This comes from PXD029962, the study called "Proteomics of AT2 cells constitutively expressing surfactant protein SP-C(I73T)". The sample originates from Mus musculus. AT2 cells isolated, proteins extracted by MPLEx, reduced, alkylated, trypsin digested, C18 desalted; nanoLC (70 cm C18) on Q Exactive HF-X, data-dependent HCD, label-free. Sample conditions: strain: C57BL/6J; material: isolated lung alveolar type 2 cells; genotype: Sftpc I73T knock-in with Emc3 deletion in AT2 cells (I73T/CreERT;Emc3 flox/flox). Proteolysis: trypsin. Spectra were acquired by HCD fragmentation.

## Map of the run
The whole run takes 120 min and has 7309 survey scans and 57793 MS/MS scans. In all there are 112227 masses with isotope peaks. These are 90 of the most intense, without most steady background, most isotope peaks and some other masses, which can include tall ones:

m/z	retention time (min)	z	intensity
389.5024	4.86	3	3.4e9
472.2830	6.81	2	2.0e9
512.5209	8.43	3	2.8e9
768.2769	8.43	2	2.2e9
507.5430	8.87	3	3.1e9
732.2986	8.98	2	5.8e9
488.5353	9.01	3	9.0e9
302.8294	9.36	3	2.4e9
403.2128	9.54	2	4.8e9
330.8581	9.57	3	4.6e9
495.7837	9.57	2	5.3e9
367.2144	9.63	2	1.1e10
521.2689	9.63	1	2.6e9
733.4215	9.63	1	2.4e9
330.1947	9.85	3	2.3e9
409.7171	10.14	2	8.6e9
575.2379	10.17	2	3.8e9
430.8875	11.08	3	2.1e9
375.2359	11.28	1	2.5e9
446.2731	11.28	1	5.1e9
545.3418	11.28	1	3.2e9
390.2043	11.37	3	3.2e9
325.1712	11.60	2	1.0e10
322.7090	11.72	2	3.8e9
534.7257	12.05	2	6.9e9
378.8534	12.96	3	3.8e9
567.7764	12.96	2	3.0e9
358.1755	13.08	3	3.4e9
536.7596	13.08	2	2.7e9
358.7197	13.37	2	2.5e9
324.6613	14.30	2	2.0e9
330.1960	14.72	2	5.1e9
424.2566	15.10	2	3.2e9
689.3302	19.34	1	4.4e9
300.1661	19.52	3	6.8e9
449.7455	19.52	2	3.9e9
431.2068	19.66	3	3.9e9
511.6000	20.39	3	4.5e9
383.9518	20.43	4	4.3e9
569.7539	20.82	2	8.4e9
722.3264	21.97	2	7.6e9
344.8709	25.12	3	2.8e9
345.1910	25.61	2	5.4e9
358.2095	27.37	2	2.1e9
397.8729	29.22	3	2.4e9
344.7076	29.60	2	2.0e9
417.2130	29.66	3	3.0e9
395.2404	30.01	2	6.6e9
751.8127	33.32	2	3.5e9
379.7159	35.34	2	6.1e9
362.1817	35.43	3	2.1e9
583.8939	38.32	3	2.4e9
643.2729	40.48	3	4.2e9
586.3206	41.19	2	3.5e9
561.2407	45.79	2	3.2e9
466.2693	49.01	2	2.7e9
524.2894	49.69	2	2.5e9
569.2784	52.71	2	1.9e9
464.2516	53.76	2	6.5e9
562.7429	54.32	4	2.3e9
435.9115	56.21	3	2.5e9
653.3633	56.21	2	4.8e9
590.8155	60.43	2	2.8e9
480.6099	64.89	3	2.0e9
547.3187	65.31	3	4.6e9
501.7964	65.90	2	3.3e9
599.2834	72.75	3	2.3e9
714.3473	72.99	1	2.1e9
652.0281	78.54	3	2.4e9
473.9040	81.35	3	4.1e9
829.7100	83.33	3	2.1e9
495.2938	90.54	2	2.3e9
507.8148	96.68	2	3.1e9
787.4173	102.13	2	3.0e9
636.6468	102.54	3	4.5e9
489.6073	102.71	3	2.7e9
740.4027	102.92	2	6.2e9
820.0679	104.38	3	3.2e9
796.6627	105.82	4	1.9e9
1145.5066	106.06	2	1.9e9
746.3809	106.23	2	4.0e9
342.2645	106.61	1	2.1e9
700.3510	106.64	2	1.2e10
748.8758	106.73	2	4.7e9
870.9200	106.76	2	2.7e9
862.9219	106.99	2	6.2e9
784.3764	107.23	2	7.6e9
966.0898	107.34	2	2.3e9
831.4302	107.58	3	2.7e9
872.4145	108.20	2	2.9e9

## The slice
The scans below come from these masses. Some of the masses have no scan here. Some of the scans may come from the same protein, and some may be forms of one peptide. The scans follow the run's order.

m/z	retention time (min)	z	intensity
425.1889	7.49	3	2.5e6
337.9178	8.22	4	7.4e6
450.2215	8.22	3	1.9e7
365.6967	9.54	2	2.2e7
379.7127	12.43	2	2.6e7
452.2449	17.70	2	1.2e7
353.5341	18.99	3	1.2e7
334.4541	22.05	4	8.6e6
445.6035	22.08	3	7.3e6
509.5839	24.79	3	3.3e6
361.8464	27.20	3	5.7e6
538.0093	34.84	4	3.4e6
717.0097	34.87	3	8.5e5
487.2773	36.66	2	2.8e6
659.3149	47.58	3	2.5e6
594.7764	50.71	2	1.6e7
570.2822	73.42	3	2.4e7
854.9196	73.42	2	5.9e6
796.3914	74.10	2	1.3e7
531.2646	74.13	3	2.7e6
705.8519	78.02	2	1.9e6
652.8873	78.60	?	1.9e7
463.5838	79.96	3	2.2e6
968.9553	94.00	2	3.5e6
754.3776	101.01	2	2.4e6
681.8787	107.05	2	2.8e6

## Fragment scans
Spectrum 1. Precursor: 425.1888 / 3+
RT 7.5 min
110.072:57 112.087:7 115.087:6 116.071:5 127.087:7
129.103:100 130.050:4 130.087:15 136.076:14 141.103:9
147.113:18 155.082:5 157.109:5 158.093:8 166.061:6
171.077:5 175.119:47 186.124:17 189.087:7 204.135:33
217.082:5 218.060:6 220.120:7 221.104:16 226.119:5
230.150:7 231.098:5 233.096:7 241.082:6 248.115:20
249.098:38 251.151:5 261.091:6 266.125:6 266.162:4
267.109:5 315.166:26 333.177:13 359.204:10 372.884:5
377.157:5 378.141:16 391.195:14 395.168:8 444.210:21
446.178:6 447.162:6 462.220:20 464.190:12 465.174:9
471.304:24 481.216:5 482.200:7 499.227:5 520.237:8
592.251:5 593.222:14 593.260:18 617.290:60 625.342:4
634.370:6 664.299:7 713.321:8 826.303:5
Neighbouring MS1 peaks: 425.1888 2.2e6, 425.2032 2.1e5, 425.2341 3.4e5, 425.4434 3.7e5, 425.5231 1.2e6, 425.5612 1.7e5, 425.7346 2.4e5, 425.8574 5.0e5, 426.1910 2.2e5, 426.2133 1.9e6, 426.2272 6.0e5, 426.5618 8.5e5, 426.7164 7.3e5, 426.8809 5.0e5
Candidates:
* QHESQAMEEGK | firm
Source protein: Peptidyl-prolyl cis-trans isomerase FKBP5 (Fkbp5, Q64378)
Peak annotations:
| m/z | ion |
|---|---|
| 129.103 | y1-18 |
| 110.072 | imm H |
| 249.098 | b2-17 |
| 204.135 | y2 |
| 315.166 | y3-18 |
| 444.210 | y4-18 |
| 462.220 | y4 |
| 248.115 | b2-18 |
| 147.113 | y1 |
| 593.260 | y5 |
| 186.124 | y2-18 |
| 378.141 | b3-17 |
| 130.087 | y1-17 |
| 333.177 | y3 |
| 464.190 | b4-18 |
| 465.174 | b4-17 |
| 395.168 | b3 |
| 664.299 | y6 |
| 189.087 | int. ES-28 |
| 233.096 | int. ME-28 |
| 482.200 | b4 |
| 261.091 | int. ME |
| 266.125 | b2 |
| 377.157 | b3-18 |
| 267.109 | int. HE |
| 217.082 | int. ES |
| 592.251 | b5-18 |

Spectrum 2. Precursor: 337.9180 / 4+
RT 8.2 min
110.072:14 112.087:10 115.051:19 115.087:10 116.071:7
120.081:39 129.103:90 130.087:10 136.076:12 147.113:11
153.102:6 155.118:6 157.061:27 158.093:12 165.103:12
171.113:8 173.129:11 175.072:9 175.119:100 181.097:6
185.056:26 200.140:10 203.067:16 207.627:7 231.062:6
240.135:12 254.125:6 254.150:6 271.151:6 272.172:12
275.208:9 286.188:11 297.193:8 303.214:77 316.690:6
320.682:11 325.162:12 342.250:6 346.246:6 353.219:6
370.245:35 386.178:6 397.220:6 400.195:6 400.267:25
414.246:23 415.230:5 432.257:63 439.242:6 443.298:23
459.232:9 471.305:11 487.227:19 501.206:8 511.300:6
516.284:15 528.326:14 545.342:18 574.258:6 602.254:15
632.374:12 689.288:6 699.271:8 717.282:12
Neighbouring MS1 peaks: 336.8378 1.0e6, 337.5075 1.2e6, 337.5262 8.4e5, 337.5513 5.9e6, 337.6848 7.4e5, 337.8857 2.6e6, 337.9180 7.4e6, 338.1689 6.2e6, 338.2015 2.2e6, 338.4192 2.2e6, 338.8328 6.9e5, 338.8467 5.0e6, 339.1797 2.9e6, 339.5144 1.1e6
Candidates:
* SDDNRESLEKR | firm
Source protein: UMP-CMP kinase (Cmpk1, Q9DBP5)
Peak annotations:
| m/z | ion |
|---|---|
| 175.119 | y1 |
| 303.214 | y2 |
| 432.257 | y3 |
| 185.056 | b2-18 |
| 414.246 | y3-18 |
| 487.227 | int. NRES |
| 545.342 | y4 |
| 203.067 | b2 |
| 516.284 | y8^2+ |
| 158.093 | y1-17 |
| 717.282 | b6 |
| 632.374 | y5 |
| 286.188 | y2-17 |
| 112.087 | imm R-17 |
| 175.072 | a2 |
| 501.206 | int. DDNR |
| 699.271 | b6-18 |
| 207.627 | y3-18^2+ |
| 400.195 | int. NRE |
| 271.151 | int. NR |
| 689.288 | a6 |
| 316.690 | y5^2+ |
| 231.062 | int. DD |
| 386.178 | int. DNR |
| 415.230 | y3-17 |

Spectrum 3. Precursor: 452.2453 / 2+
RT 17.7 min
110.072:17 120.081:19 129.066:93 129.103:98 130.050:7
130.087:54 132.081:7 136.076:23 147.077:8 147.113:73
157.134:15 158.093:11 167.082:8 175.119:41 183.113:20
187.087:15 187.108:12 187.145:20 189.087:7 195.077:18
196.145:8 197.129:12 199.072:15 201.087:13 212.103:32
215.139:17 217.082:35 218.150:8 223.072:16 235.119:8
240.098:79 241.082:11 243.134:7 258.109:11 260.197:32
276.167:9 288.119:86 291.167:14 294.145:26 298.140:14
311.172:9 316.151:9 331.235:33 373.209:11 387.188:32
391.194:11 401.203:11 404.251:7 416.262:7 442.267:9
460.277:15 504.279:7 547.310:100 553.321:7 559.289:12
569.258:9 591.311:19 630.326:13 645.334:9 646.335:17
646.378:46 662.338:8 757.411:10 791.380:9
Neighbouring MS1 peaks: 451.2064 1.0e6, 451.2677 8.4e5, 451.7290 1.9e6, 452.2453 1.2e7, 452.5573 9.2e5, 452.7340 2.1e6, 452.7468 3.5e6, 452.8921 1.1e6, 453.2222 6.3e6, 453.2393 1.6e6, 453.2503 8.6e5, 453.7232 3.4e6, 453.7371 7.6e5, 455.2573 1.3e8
Candidates: no confident match

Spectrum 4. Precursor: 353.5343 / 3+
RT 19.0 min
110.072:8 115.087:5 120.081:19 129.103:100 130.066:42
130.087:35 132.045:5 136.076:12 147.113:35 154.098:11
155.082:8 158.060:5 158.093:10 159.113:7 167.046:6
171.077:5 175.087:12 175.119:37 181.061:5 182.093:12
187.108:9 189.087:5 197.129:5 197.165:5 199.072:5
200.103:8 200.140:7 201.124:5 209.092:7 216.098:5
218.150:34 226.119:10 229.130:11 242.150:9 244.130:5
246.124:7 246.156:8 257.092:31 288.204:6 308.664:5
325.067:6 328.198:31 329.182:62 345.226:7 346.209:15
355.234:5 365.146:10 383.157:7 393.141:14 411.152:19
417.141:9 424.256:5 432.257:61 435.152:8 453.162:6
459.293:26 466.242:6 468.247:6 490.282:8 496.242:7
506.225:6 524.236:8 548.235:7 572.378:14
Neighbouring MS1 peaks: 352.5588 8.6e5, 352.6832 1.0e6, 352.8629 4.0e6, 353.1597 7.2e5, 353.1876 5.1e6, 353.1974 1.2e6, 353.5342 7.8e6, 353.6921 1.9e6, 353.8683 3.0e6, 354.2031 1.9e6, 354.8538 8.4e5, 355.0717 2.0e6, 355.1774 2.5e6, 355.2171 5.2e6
Candidates:
* NEDKLLQAK | firm
Source protein: 3-ketodihydrosphingosine reductase (Kdsr, Q6GV12)
Peak annotations:
| m/z | ion |
|---|---|
| 129.103 | y1-18 |
| 329.182 | y3-17 |
| 147.113 | y1 |
| 130.087 | y1-17 |
| 218.150 | y2 |
| 328.198 | y3-18 |
| 459.293 | y4 |
| 346.209 | y3 |
| 572.378 | y5 |
| 200.140 | y2-18 |
| 216.098 | a2 |
| 201.124 | y2-17 |
| 355.234 | int. LLQ |

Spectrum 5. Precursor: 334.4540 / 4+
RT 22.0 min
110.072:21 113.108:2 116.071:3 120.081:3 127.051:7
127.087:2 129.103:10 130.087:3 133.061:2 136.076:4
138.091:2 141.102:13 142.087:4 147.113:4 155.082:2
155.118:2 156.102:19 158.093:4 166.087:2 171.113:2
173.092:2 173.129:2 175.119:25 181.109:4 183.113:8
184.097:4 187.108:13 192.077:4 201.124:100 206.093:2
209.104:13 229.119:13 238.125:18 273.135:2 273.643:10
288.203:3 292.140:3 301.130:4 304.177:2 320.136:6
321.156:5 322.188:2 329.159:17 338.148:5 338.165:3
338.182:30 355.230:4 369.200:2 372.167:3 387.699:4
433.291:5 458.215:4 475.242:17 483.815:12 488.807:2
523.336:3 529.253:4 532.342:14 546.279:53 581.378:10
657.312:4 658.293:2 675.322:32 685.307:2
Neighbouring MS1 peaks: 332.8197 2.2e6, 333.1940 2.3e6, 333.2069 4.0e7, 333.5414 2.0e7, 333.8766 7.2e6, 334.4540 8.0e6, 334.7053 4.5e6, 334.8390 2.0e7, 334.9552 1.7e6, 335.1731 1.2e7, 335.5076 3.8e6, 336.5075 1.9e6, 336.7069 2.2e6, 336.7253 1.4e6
Candidates:
* GDVPTKRPPVLR | good
Source protein: Large ribosomal subunit protein eL8 (Rpl7a, P12970)
Peak annotations:
| m/z | ion |
|---|---|
| 175.119 | y1 |
| 532.342 | y9^2+ |
| 483.815 | y8^2+ |
| 581.378 | y5 |
| 433.291 | y7^2+ |
| 158.093 | y1-17 |
| 355.230 | y9^3+ |
| 288.203 | y2 |
| 523.336 | y9-18^2+ |
| 369.200 | b7-17^2+ |

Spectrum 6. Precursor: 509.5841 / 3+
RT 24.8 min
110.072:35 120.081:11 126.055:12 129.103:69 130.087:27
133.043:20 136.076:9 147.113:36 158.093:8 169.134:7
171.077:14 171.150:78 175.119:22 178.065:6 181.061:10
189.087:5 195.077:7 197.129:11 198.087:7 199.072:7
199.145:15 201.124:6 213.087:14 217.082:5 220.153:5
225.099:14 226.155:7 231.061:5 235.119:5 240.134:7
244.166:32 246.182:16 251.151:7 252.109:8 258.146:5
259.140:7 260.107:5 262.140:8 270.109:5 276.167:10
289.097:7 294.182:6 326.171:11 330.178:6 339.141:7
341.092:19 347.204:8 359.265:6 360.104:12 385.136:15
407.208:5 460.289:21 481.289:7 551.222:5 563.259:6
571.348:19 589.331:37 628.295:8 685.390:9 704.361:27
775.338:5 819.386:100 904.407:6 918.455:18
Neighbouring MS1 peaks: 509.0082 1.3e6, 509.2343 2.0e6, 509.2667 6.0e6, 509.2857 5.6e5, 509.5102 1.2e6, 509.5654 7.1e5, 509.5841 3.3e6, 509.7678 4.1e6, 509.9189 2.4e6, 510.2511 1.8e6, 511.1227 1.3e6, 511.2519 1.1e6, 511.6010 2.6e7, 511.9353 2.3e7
Candidates:
* ESC(cam)QISHNPDIVK | firm
Source protein: Cordon-bleu protein-like 1 (Cobll1, Q3UMF0)
Peak annotations:
| m/z | ion |
|---|---|
| 129.103 | y1-18 |
| 147.113 | y1 |
| 110.072 | imm H |
| 130.087 | y1-17 |
| 133.043 | imm C(cam) |
| 571.348 | y5 |
| 246.182 | y2 |
| 685.390 | y6 |
| 199.072 | b2-18 |
| 359.265 | y3 |
| 189.087 | a2 |
| 217.082 | b2 |

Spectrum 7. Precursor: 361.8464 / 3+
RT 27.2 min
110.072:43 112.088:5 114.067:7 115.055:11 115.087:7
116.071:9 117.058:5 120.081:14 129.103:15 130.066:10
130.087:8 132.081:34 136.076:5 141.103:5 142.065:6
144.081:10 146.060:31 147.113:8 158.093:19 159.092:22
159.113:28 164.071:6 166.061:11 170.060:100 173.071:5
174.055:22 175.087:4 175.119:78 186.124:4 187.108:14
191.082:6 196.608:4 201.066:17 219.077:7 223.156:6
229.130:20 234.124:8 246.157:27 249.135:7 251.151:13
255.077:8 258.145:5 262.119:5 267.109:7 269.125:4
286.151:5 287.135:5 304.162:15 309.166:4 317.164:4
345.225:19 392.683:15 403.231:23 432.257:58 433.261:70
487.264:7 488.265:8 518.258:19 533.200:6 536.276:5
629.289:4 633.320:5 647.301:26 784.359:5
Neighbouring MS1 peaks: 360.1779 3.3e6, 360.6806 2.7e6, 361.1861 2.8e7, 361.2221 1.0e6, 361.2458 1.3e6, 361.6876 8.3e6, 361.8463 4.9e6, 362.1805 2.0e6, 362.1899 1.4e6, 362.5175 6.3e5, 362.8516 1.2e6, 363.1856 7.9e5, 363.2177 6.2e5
Candidates:
* WIHEDVER | firm
Source protein: Calumenin (Calu, O35887)
Peak annotations:
| m/z | ion |
|---|---|
| 175.119 | y1 |
| 110.072 | imm H |
| 647.301 | y5 |
| 403.231 | y3 |
| 159.092 | imm W |
| 518.258 | y4 |
| 158.093 | y1-17 |
| 304.162 | y2 |
| 392.683 | y6^2+ |
| 784.359 | y6 |
| 112.088 | imm R-17 |
| 286.151 | y2-18 |
| 287.135 | y2-17 |
| 629.289 | y5-18 |

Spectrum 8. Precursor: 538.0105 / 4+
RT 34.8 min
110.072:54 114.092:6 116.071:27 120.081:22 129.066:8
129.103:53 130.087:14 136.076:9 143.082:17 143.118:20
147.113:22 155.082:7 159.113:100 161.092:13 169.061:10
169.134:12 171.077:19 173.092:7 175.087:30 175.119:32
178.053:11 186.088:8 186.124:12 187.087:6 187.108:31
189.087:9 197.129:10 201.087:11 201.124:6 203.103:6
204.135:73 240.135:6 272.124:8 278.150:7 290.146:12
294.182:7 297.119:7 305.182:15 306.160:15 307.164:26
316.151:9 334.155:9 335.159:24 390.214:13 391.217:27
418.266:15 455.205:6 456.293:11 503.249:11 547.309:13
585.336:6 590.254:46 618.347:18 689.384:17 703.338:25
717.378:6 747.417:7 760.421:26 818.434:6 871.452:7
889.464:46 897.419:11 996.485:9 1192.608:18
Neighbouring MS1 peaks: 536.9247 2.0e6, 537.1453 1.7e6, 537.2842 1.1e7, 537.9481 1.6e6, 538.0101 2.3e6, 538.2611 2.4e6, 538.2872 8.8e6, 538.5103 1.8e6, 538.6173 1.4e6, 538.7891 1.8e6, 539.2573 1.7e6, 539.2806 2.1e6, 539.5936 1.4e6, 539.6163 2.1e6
Candidates:
* STEGQGPYHPVVGHIGNEDR | good
Source protein: Cordon-bleu protein-like 1 (Cobll1, Q3UMF0)
Peak annotations:
| m/z | ion |
|---|---|
| 110.072 | imm H |
| 590.254 | y5 |
| 175.119 | y1 |
| 703.338 | y6 |
| 171.077 | b2-18 |
| 1192.608 | y11 |
| 161.092 | a2 |
| 290.146 | y2 |
| 897.419 | y8 |
| 136.076 | imm Y |
| 189.087 | b2 |
| 996.485 | y9 |
| 455.205 | int. GPYH |

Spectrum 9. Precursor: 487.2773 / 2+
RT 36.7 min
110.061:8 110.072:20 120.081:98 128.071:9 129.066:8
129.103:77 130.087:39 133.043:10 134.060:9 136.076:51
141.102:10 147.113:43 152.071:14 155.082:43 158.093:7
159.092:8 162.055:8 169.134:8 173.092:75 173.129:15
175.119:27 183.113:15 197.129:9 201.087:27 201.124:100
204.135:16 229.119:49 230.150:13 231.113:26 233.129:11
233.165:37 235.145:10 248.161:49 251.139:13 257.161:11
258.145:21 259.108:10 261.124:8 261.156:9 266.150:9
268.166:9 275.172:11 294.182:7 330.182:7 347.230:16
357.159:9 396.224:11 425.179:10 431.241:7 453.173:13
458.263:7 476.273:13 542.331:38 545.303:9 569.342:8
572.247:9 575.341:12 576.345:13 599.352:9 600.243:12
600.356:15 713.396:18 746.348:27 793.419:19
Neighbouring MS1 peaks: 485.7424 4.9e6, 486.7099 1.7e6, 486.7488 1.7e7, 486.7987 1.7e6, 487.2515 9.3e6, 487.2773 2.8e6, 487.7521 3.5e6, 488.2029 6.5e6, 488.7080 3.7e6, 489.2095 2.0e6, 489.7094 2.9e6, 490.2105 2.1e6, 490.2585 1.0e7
Candidates:
* FIGNPGIQK | firm
Source protein: Leucine-rich repeat serine/threonine-protein kinase 2 (Lrrk2, Q5S006)
Peak annotations:
| m/z | ion |
|---|---|
| 120.081 | imm F |
| 129.103 | y1-18 |
| 147.113 | y1 |
| 130.087 | y1-17 |
| 542.331 | y5 |
| 233.165 | a2 |
| 258.145 | y2-17 |
| 713.396 | y7 |
| 275.172 | y2 |
| 257.161 | y2-18 |
| 396.224 | int. PGIQ |
| 268.166 | int. PGI |

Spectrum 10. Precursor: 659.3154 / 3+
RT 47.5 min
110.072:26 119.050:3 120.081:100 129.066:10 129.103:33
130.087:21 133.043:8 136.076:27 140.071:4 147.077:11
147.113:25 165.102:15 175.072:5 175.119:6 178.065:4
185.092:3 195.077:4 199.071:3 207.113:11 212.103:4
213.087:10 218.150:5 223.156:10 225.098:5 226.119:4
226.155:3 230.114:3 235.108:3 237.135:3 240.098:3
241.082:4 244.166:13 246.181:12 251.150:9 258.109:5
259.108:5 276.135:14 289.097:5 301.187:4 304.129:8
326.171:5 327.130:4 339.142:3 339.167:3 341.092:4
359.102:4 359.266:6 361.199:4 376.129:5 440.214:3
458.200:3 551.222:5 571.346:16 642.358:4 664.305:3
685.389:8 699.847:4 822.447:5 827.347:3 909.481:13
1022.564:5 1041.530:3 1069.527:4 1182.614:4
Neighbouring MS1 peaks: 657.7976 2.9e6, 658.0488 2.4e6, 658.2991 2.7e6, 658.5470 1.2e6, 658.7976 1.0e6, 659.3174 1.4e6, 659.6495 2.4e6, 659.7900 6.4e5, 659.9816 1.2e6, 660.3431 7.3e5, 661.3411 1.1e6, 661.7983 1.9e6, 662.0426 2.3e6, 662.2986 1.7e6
Against scan 6, this peptide measures about 449.19 Da heavier. Shared peaks include scan 6's y1, y2, y3, y5 and y6.
Candidates:
* SSFQESC(cam)QISHNPDIVK | firm
Source protein: a variant or close relative of Cordon-bleu protein-like 1 (Cobll1, Q3UMF0)
Peak annotations:
| m/z | ion |
|---|---|
| 120.081 | imm F |
| 129.103 | y1-18 |
| 110.072 | imm H |
| 147.113 | y1 |
| 130.087 | y1-17 |
| 571.346 | y5 |
| 276.135 | int. FQ |
| 909.481 | y8 |
| 246.181 | y2 |
| 147.077 | a2 |
| 207.113 | int. SF-28 |
| 213.087 | int. PD |
| 133.043 | imm C(cam) |
| 685.389 | y6 |
| 304.129 | b3-18 |
| 359.266 | y3 |
| 225.098 | int. SH |
| 258.109 | int. QE |
| 1022.564 | y9 |
| 326.171 | int. PDI |
| 175.072 | b2 |
| 822.447 | y7 |
| 376.129 | int. SC(cam)Q |
| 289.097 | int. C(cam)Q |
| 212.103 | int. NP |
| 327.130 | int. NPD |
| 235.108 | int. SF |
| 230.114 | int. QE-28 |
| 240.098 | int. QE-18 |
| 440.214 | int. NPDI |
| 339.142 | int. SHN |
| 185.092 | int. PD-28 |

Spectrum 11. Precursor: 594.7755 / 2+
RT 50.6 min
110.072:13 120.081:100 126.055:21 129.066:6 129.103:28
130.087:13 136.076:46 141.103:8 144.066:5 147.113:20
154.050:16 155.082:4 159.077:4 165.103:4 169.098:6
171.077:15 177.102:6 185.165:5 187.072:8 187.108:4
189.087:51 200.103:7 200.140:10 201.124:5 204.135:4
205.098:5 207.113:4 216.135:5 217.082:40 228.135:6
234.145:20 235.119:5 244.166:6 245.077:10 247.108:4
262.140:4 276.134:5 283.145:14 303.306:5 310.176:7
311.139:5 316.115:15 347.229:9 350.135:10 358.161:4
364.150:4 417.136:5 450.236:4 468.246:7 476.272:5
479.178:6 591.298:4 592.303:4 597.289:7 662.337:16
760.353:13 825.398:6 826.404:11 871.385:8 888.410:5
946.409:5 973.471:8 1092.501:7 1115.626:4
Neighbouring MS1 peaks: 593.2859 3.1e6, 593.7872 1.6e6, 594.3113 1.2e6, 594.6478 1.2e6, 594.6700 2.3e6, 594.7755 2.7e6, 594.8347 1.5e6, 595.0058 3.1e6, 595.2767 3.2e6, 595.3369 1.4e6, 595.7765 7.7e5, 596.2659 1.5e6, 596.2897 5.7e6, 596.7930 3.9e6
Candidates:
* SEFYADEISK | firm
Source protein: Acyl-coenzyme A thioesterase 1 (Acot1, O55137) (or a close relative)
Peak annotations:
| m/z | ion |
|---|---|
| 120.081 | imm F |
| 189.087 | a2 |
| 136.076 | imm Y |
| 217.082 | b2 |
| 129.103 | y1-18 |
| 147.113 | y1 |
| 234.145 | y2 |
| 662.337 | y6 |
| 316.115 | int. ADE |
| 283.145 | int. FY-28 |
| 130.087 | y1-17 |
| 350.135 | int. YAD |
| 245.077 | int. DE |
| 347.229 | y3 |
| 187.072 | int. AD |
| 825.398 | y7 |
| 479.178 | int. YADE |
| 476.272 | y4 |
| 311.139 | int. FY |
| 201.124 | int. IS |
| 216.135 | y2-18 |
| 364.150 | b3 |
| 591.298 | y5 |
| 159.077 | int. AD-28 |
| 358.161 | int. DEI |

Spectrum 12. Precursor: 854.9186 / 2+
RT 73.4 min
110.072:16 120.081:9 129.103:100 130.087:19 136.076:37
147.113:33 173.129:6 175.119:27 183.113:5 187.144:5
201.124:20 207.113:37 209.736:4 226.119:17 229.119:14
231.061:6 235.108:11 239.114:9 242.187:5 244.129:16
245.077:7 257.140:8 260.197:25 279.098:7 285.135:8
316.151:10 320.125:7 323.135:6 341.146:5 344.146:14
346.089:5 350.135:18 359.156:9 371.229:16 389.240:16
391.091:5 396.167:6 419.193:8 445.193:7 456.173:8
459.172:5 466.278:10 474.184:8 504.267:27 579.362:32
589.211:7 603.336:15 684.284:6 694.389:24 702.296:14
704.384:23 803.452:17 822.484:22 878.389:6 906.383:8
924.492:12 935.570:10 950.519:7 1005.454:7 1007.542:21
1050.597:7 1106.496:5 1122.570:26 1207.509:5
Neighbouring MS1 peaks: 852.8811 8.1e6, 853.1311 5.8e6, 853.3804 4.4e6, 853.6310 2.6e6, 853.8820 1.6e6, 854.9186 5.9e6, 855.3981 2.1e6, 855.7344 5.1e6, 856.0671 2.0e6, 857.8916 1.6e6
Candidates:
* IDDDKDGFVTVDELK | firm
Source protein: Calumenin (Calu, O35887)
Peak annotations:
| m/z | ion |
|---|---|
| 129.103 | y1-18 |
| 147.113 | y1 |
| 504.267 | y4 |
| 1122.570 | y10 |
| 260.197 | y2 |
| 704.384 | y6 |
| 1007.542 | y9 |
| 201.124 | a2 |
| 130.087 | y1-17 |
| 803.452 | y7 |
| 389.240 | y3 |
| 371.229 | y3-18 |
| 603.336 | y5 |
| 702.296 | b6 |
| 229.119 | b2 |
| 344.146 | b3 |
| 316.151 | a3 |
| 120.081 | imm F |
| 359.156 | int. DDK |
| 474.184 | int. DDDK |
| 906.383 | b8 |
| 419.193 | int. DGFV |
| 1005.454 | b9 |
| 445.193 | int. TVDE |
| 950.519 | y8 |
| 320.125 | int. DGF |
| 684.284 | b6-18 |
| 878.389 | a8 |
| 459.172 | b4 |
| 1106.496 | b10 |
| 242.187 | y2-18 |
| 346.089 | int. DDD |

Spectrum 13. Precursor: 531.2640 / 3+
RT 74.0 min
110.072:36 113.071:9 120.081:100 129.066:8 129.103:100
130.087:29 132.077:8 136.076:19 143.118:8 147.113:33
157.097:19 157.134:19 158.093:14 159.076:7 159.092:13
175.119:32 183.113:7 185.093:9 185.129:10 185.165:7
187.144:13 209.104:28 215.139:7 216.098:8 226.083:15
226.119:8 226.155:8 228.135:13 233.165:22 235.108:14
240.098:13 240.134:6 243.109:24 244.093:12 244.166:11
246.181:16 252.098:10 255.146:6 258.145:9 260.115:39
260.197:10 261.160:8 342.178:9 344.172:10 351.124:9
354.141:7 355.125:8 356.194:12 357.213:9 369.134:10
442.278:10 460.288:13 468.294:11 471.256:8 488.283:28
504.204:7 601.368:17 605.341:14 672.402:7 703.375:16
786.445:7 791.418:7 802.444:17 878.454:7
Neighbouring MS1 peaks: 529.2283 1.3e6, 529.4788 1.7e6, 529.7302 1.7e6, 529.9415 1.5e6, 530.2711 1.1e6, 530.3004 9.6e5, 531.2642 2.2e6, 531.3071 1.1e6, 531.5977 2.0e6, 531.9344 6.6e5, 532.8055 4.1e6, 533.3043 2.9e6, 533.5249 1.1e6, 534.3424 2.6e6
Candidates:
* ASQQDFENALNQVK | firm
Source protein: Enoyl-CoA delta isomerase 2 (Eci2, Q9WUR2)
Peak annotations:
| m/z | ion |
|---|---|
| 120.081 | imm F |
| 129.103 | y1-18 |
| 147.113 | y1 |
| 130.087 | y1-17 |
| 488.283 | y4 |
| 601.368 | y5 |
| 246.181 | y2 |
| 356.194 | int. LNQ |
| 342.178 | int. NQV |
| 357.213 | y3-17 |
| 471.256 | y4-17 |
| 159.076 | b2 |
| 672.402 | y6 |
| 786.445 | y7 |

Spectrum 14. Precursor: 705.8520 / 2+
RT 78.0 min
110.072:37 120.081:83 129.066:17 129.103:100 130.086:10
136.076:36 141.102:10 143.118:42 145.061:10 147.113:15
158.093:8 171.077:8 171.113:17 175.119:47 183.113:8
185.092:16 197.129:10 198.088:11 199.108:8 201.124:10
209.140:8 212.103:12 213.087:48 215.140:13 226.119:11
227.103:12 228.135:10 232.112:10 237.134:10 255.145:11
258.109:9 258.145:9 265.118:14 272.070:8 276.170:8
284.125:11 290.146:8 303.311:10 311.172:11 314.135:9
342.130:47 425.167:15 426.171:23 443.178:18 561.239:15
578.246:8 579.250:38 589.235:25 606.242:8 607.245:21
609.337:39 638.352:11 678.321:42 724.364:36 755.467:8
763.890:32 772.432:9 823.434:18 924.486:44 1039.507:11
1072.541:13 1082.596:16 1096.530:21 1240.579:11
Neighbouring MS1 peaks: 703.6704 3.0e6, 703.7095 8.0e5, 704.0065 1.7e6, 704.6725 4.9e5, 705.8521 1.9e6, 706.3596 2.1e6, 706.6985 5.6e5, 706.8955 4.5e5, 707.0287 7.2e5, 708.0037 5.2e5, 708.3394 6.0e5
Candidates:
* GLGSGDTVDSSIFR | firm
Source protein: Signal-induced proliferation-associated 1-like protein 3 (Sipa1l3, G3X9J0)
Peak annotations:
| m/z | ion |
|---|---|
| 120.081 | imm F |
| 175.119 | y1 |
| 924.486 | y8 |
| 143.118 | a2 |
| 609.337 | y5 |
| 724.364 | y6 |
| 1096.530 | y10 |
| 823.434 | y7 |
| 171.113 | b2 |
| 1240.579 | y12 |
| 1039.507 | y9 |
| 228.135 | b3 |
| 258.145 | int. LGS |
| 158.093 | y1-17 |

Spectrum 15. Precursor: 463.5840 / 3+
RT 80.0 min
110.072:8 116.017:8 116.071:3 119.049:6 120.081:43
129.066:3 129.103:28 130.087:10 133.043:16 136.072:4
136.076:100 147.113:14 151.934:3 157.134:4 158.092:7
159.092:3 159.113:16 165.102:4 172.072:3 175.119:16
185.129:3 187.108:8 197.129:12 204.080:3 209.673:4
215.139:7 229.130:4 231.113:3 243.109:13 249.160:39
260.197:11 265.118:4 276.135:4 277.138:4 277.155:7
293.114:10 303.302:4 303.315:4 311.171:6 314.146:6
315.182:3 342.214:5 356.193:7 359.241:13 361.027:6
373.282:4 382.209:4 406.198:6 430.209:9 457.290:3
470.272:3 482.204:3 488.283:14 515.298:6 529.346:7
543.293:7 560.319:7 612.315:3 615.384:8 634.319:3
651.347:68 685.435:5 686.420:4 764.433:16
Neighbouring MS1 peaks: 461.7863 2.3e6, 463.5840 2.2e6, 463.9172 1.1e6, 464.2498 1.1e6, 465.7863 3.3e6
Candidates:
* KWDIC(cam)AGNAILK | good
Source protein: Golgi-resident adenosine 3',5'-bisphosphate 3'-phosphatase (Bpnt2, Q80V26)
Peak annotations:
| m/z | ion |
|---|---|
| 129.103 | y1-18 |
| 133.043 | imm C(cam) |
| 147.113 | y1 |
| 260.197 | y2 |
| 130.087 | y1-17 |
| 430.209 | b3 |
| 615.384 | y6 |
| 158.092 | b2^2+ |
| 543.293 | b4 |
| 515.298 | a4 |
| 686.420 | y7 |
| 373.282 | y3 |
| 315.182 | b2 |
| 159.092 | imm W |
Likely co-fragmented peptide: YLYEIAR (2+), giving y1 175.119, b2 277.155, y3 359.241, y4 488.283, y5 651.347, y6 764.433

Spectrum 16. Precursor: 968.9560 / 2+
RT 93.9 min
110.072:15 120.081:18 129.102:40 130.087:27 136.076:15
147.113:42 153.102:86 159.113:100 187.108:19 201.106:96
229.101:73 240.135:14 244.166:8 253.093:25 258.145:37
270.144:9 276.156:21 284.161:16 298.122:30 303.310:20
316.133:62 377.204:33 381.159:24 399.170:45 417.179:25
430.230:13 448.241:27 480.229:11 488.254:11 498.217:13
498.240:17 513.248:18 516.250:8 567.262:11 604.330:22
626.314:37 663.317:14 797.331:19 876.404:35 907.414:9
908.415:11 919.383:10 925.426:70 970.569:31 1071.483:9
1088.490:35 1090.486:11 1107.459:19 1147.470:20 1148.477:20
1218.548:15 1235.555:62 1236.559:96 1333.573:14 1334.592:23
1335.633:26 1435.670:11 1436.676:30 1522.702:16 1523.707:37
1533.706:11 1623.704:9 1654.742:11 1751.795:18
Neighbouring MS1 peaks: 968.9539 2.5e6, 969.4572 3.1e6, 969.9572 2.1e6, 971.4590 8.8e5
Candidates:
* SVPMSTVFYPSDGVATEK plus a sodium ion in place of a proton (+21.982 Da), site not determined | good
Source protein: Transketolase (Tkt, P40142)
Peak annotations:
| m/z | ion |
|---|---|
| 159.113 | a2 |
| 925.426 | y9 |
| 316.133 | int. PMS |
| 1235.555 | y11 |
| 147.113 | y1 |
| 129.102 | y1-18 |
| 258.145 | y2-18 |
| 1088.490 | y10 |
| 377.204 | y3 |
| 298.122 | int. PMS-18 |
| 448.241 | y4 |
| 130.087 | y1-17 |
| 417.179 | int. PMST |
| 604.330 | y6 |
| 276.156 | y2 |
| 187.108 | b2 |
| 120.081 | imm F |
| 284.161 | b3 |
| 1522.702 | y14 |
| 136.076 | imm Y |
| 1333.573 | b12 |
| 663.317 | int. PMSTVF |
| 430.230 | y4-18 |
| 1435.670 | y13 |
| 907.414 | y9-18 |
| 516.250 | int. PMSTV |

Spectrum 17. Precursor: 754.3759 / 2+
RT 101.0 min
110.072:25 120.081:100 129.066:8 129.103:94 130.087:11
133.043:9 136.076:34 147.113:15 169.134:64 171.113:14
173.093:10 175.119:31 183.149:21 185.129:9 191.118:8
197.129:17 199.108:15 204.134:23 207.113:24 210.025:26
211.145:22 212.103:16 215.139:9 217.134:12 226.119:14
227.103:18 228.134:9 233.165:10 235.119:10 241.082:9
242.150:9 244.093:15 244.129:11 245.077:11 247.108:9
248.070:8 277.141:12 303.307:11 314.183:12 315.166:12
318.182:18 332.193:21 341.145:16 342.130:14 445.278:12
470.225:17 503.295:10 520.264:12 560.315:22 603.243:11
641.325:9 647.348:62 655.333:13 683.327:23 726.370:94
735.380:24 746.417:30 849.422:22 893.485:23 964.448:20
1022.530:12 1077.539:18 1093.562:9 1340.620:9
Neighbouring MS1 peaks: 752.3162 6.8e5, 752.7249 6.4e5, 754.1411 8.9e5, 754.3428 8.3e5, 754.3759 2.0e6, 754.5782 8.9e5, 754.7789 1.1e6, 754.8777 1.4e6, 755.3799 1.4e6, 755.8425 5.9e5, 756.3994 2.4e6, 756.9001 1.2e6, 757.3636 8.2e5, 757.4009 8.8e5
Candidates:
* FPNEFDELAIQGK | good
Source protein: Leucine-rich repeat serine/threonine-protein kinase 2 (Lrrk2, Q5S006)
Peak annotations:
| m/z | ion |
|---|---|
| 120.081 | imm F |
| 129.103 | y1-18 |
| 204.134 | y2 |
| 332.193 | y3 |
| 147.113 | y1 |
| 445.278 | y4 |
| 314.183 | y3-18 |
| 315.166 | y3-17 |
| 217.134 | a2 |
| 130.087 | y1-17 |

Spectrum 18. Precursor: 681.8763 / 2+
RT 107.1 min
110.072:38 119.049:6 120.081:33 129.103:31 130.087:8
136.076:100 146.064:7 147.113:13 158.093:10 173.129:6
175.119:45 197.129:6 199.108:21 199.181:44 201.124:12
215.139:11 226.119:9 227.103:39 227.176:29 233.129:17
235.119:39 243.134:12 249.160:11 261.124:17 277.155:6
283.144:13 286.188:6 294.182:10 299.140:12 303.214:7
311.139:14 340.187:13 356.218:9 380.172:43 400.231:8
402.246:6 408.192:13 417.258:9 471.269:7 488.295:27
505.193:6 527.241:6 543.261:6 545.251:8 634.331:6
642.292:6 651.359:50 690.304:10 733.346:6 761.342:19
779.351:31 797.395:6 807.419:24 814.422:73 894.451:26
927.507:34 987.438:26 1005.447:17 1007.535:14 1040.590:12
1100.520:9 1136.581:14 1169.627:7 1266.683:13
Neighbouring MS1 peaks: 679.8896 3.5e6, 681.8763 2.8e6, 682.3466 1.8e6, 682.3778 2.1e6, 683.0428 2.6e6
Candidates:
* LLEISPFMLSGR | good
Source protein: Leucine-rich repeat serine/threonine-protein kinase 2 (Lrrk2, Q5S006)
Peak annotations:
| m/z | ion |
|---|---|
| 175.119 | y1 |
| 199.181 | a2 |
| 120.081 | imm F |
| 227.176 | b2 |
| 894.451 | y8 |
| 807.419 | y7 |
| 1136.581 | y10 |
| 1007.535 | y9 |
| 158.093 | y1-17 |
| 356.218 | b3 |

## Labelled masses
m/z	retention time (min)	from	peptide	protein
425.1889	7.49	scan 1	QHESQAMEEGK	Fkbp5
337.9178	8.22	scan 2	SDDNRESLEKR	Cmpk1
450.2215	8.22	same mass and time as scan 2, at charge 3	SDDNRESLEKR	Cmpk1
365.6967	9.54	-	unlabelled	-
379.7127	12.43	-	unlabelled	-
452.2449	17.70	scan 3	unlabelled	-
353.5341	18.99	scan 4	NEDKLLQAK	Kdsr
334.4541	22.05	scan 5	GDVPTKRPPVLR	Rpl7a
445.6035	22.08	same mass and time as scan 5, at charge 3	GDVPTKRPPVLR	Rpl7a
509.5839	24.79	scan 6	ESC(cam)QISHNPDIVK	Cobll1
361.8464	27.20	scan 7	WIHEDVER	Calu
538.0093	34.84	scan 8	STEGQGPYHPVVGHIGNEDR	Cobll1
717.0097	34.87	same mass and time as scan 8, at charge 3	STEGQGPYHPVVGHIGNEDR	Cobll1
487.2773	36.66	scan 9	FIGNPGIQK	Lrrk2
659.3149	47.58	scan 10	SSFQESC(cam)QISHNPDIVK	a variant or close relative of Cobll1
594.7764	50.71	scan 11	SEFYADEISK	Acot1 (or a close relative)
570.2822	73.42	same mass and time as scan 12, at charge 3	IDDDKDGFVTVDELK	Calu
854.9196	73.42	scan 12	IDDDKDGFVTVDELK	Calu
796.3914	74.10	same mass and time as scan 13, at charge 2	ASQQDFENALNQVK	Eci2
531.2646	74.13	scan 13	ASQQDFENALNQVK	Eci2
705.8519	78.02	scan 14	GLGSGDTVDSSIFR	Sipa1l3
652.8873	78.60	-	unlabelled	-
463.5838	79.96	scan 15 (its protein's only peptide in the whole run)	KWDIC(cam)AGNAILK	Bpnt2 (rests on one peptide)
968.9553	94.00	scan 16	SVPMSTVFYPSDGVATEK + a sodium ion in place of a proton (+21.982 Da) (site open)	Tkt
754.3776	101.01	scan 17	FPNEFDELAIQGK	Lrrk2
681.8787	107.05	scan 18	LLEISPFMLSGR	Lrrk2

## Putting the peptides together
- Scans 6, 8 and 10: 3 peptides of Cordon-bleu protein-like 1 (Cobll1, Q3UMF0) or of its close relatives.
- Scans 7 and 12: 2 peptides of Calumenin (Calu, O35887). These scans cover residues 80-94 and 104-111 of its 315 residues.
- Scans 9, 17 and 18: 3 peptides of Leucine-rich repeat serine/threonine-protein kinase 2 (Lrrk2, Q5S006). These scans cover residues 553-561, 1712-1723 and 2079-2091 of its 2527 residues.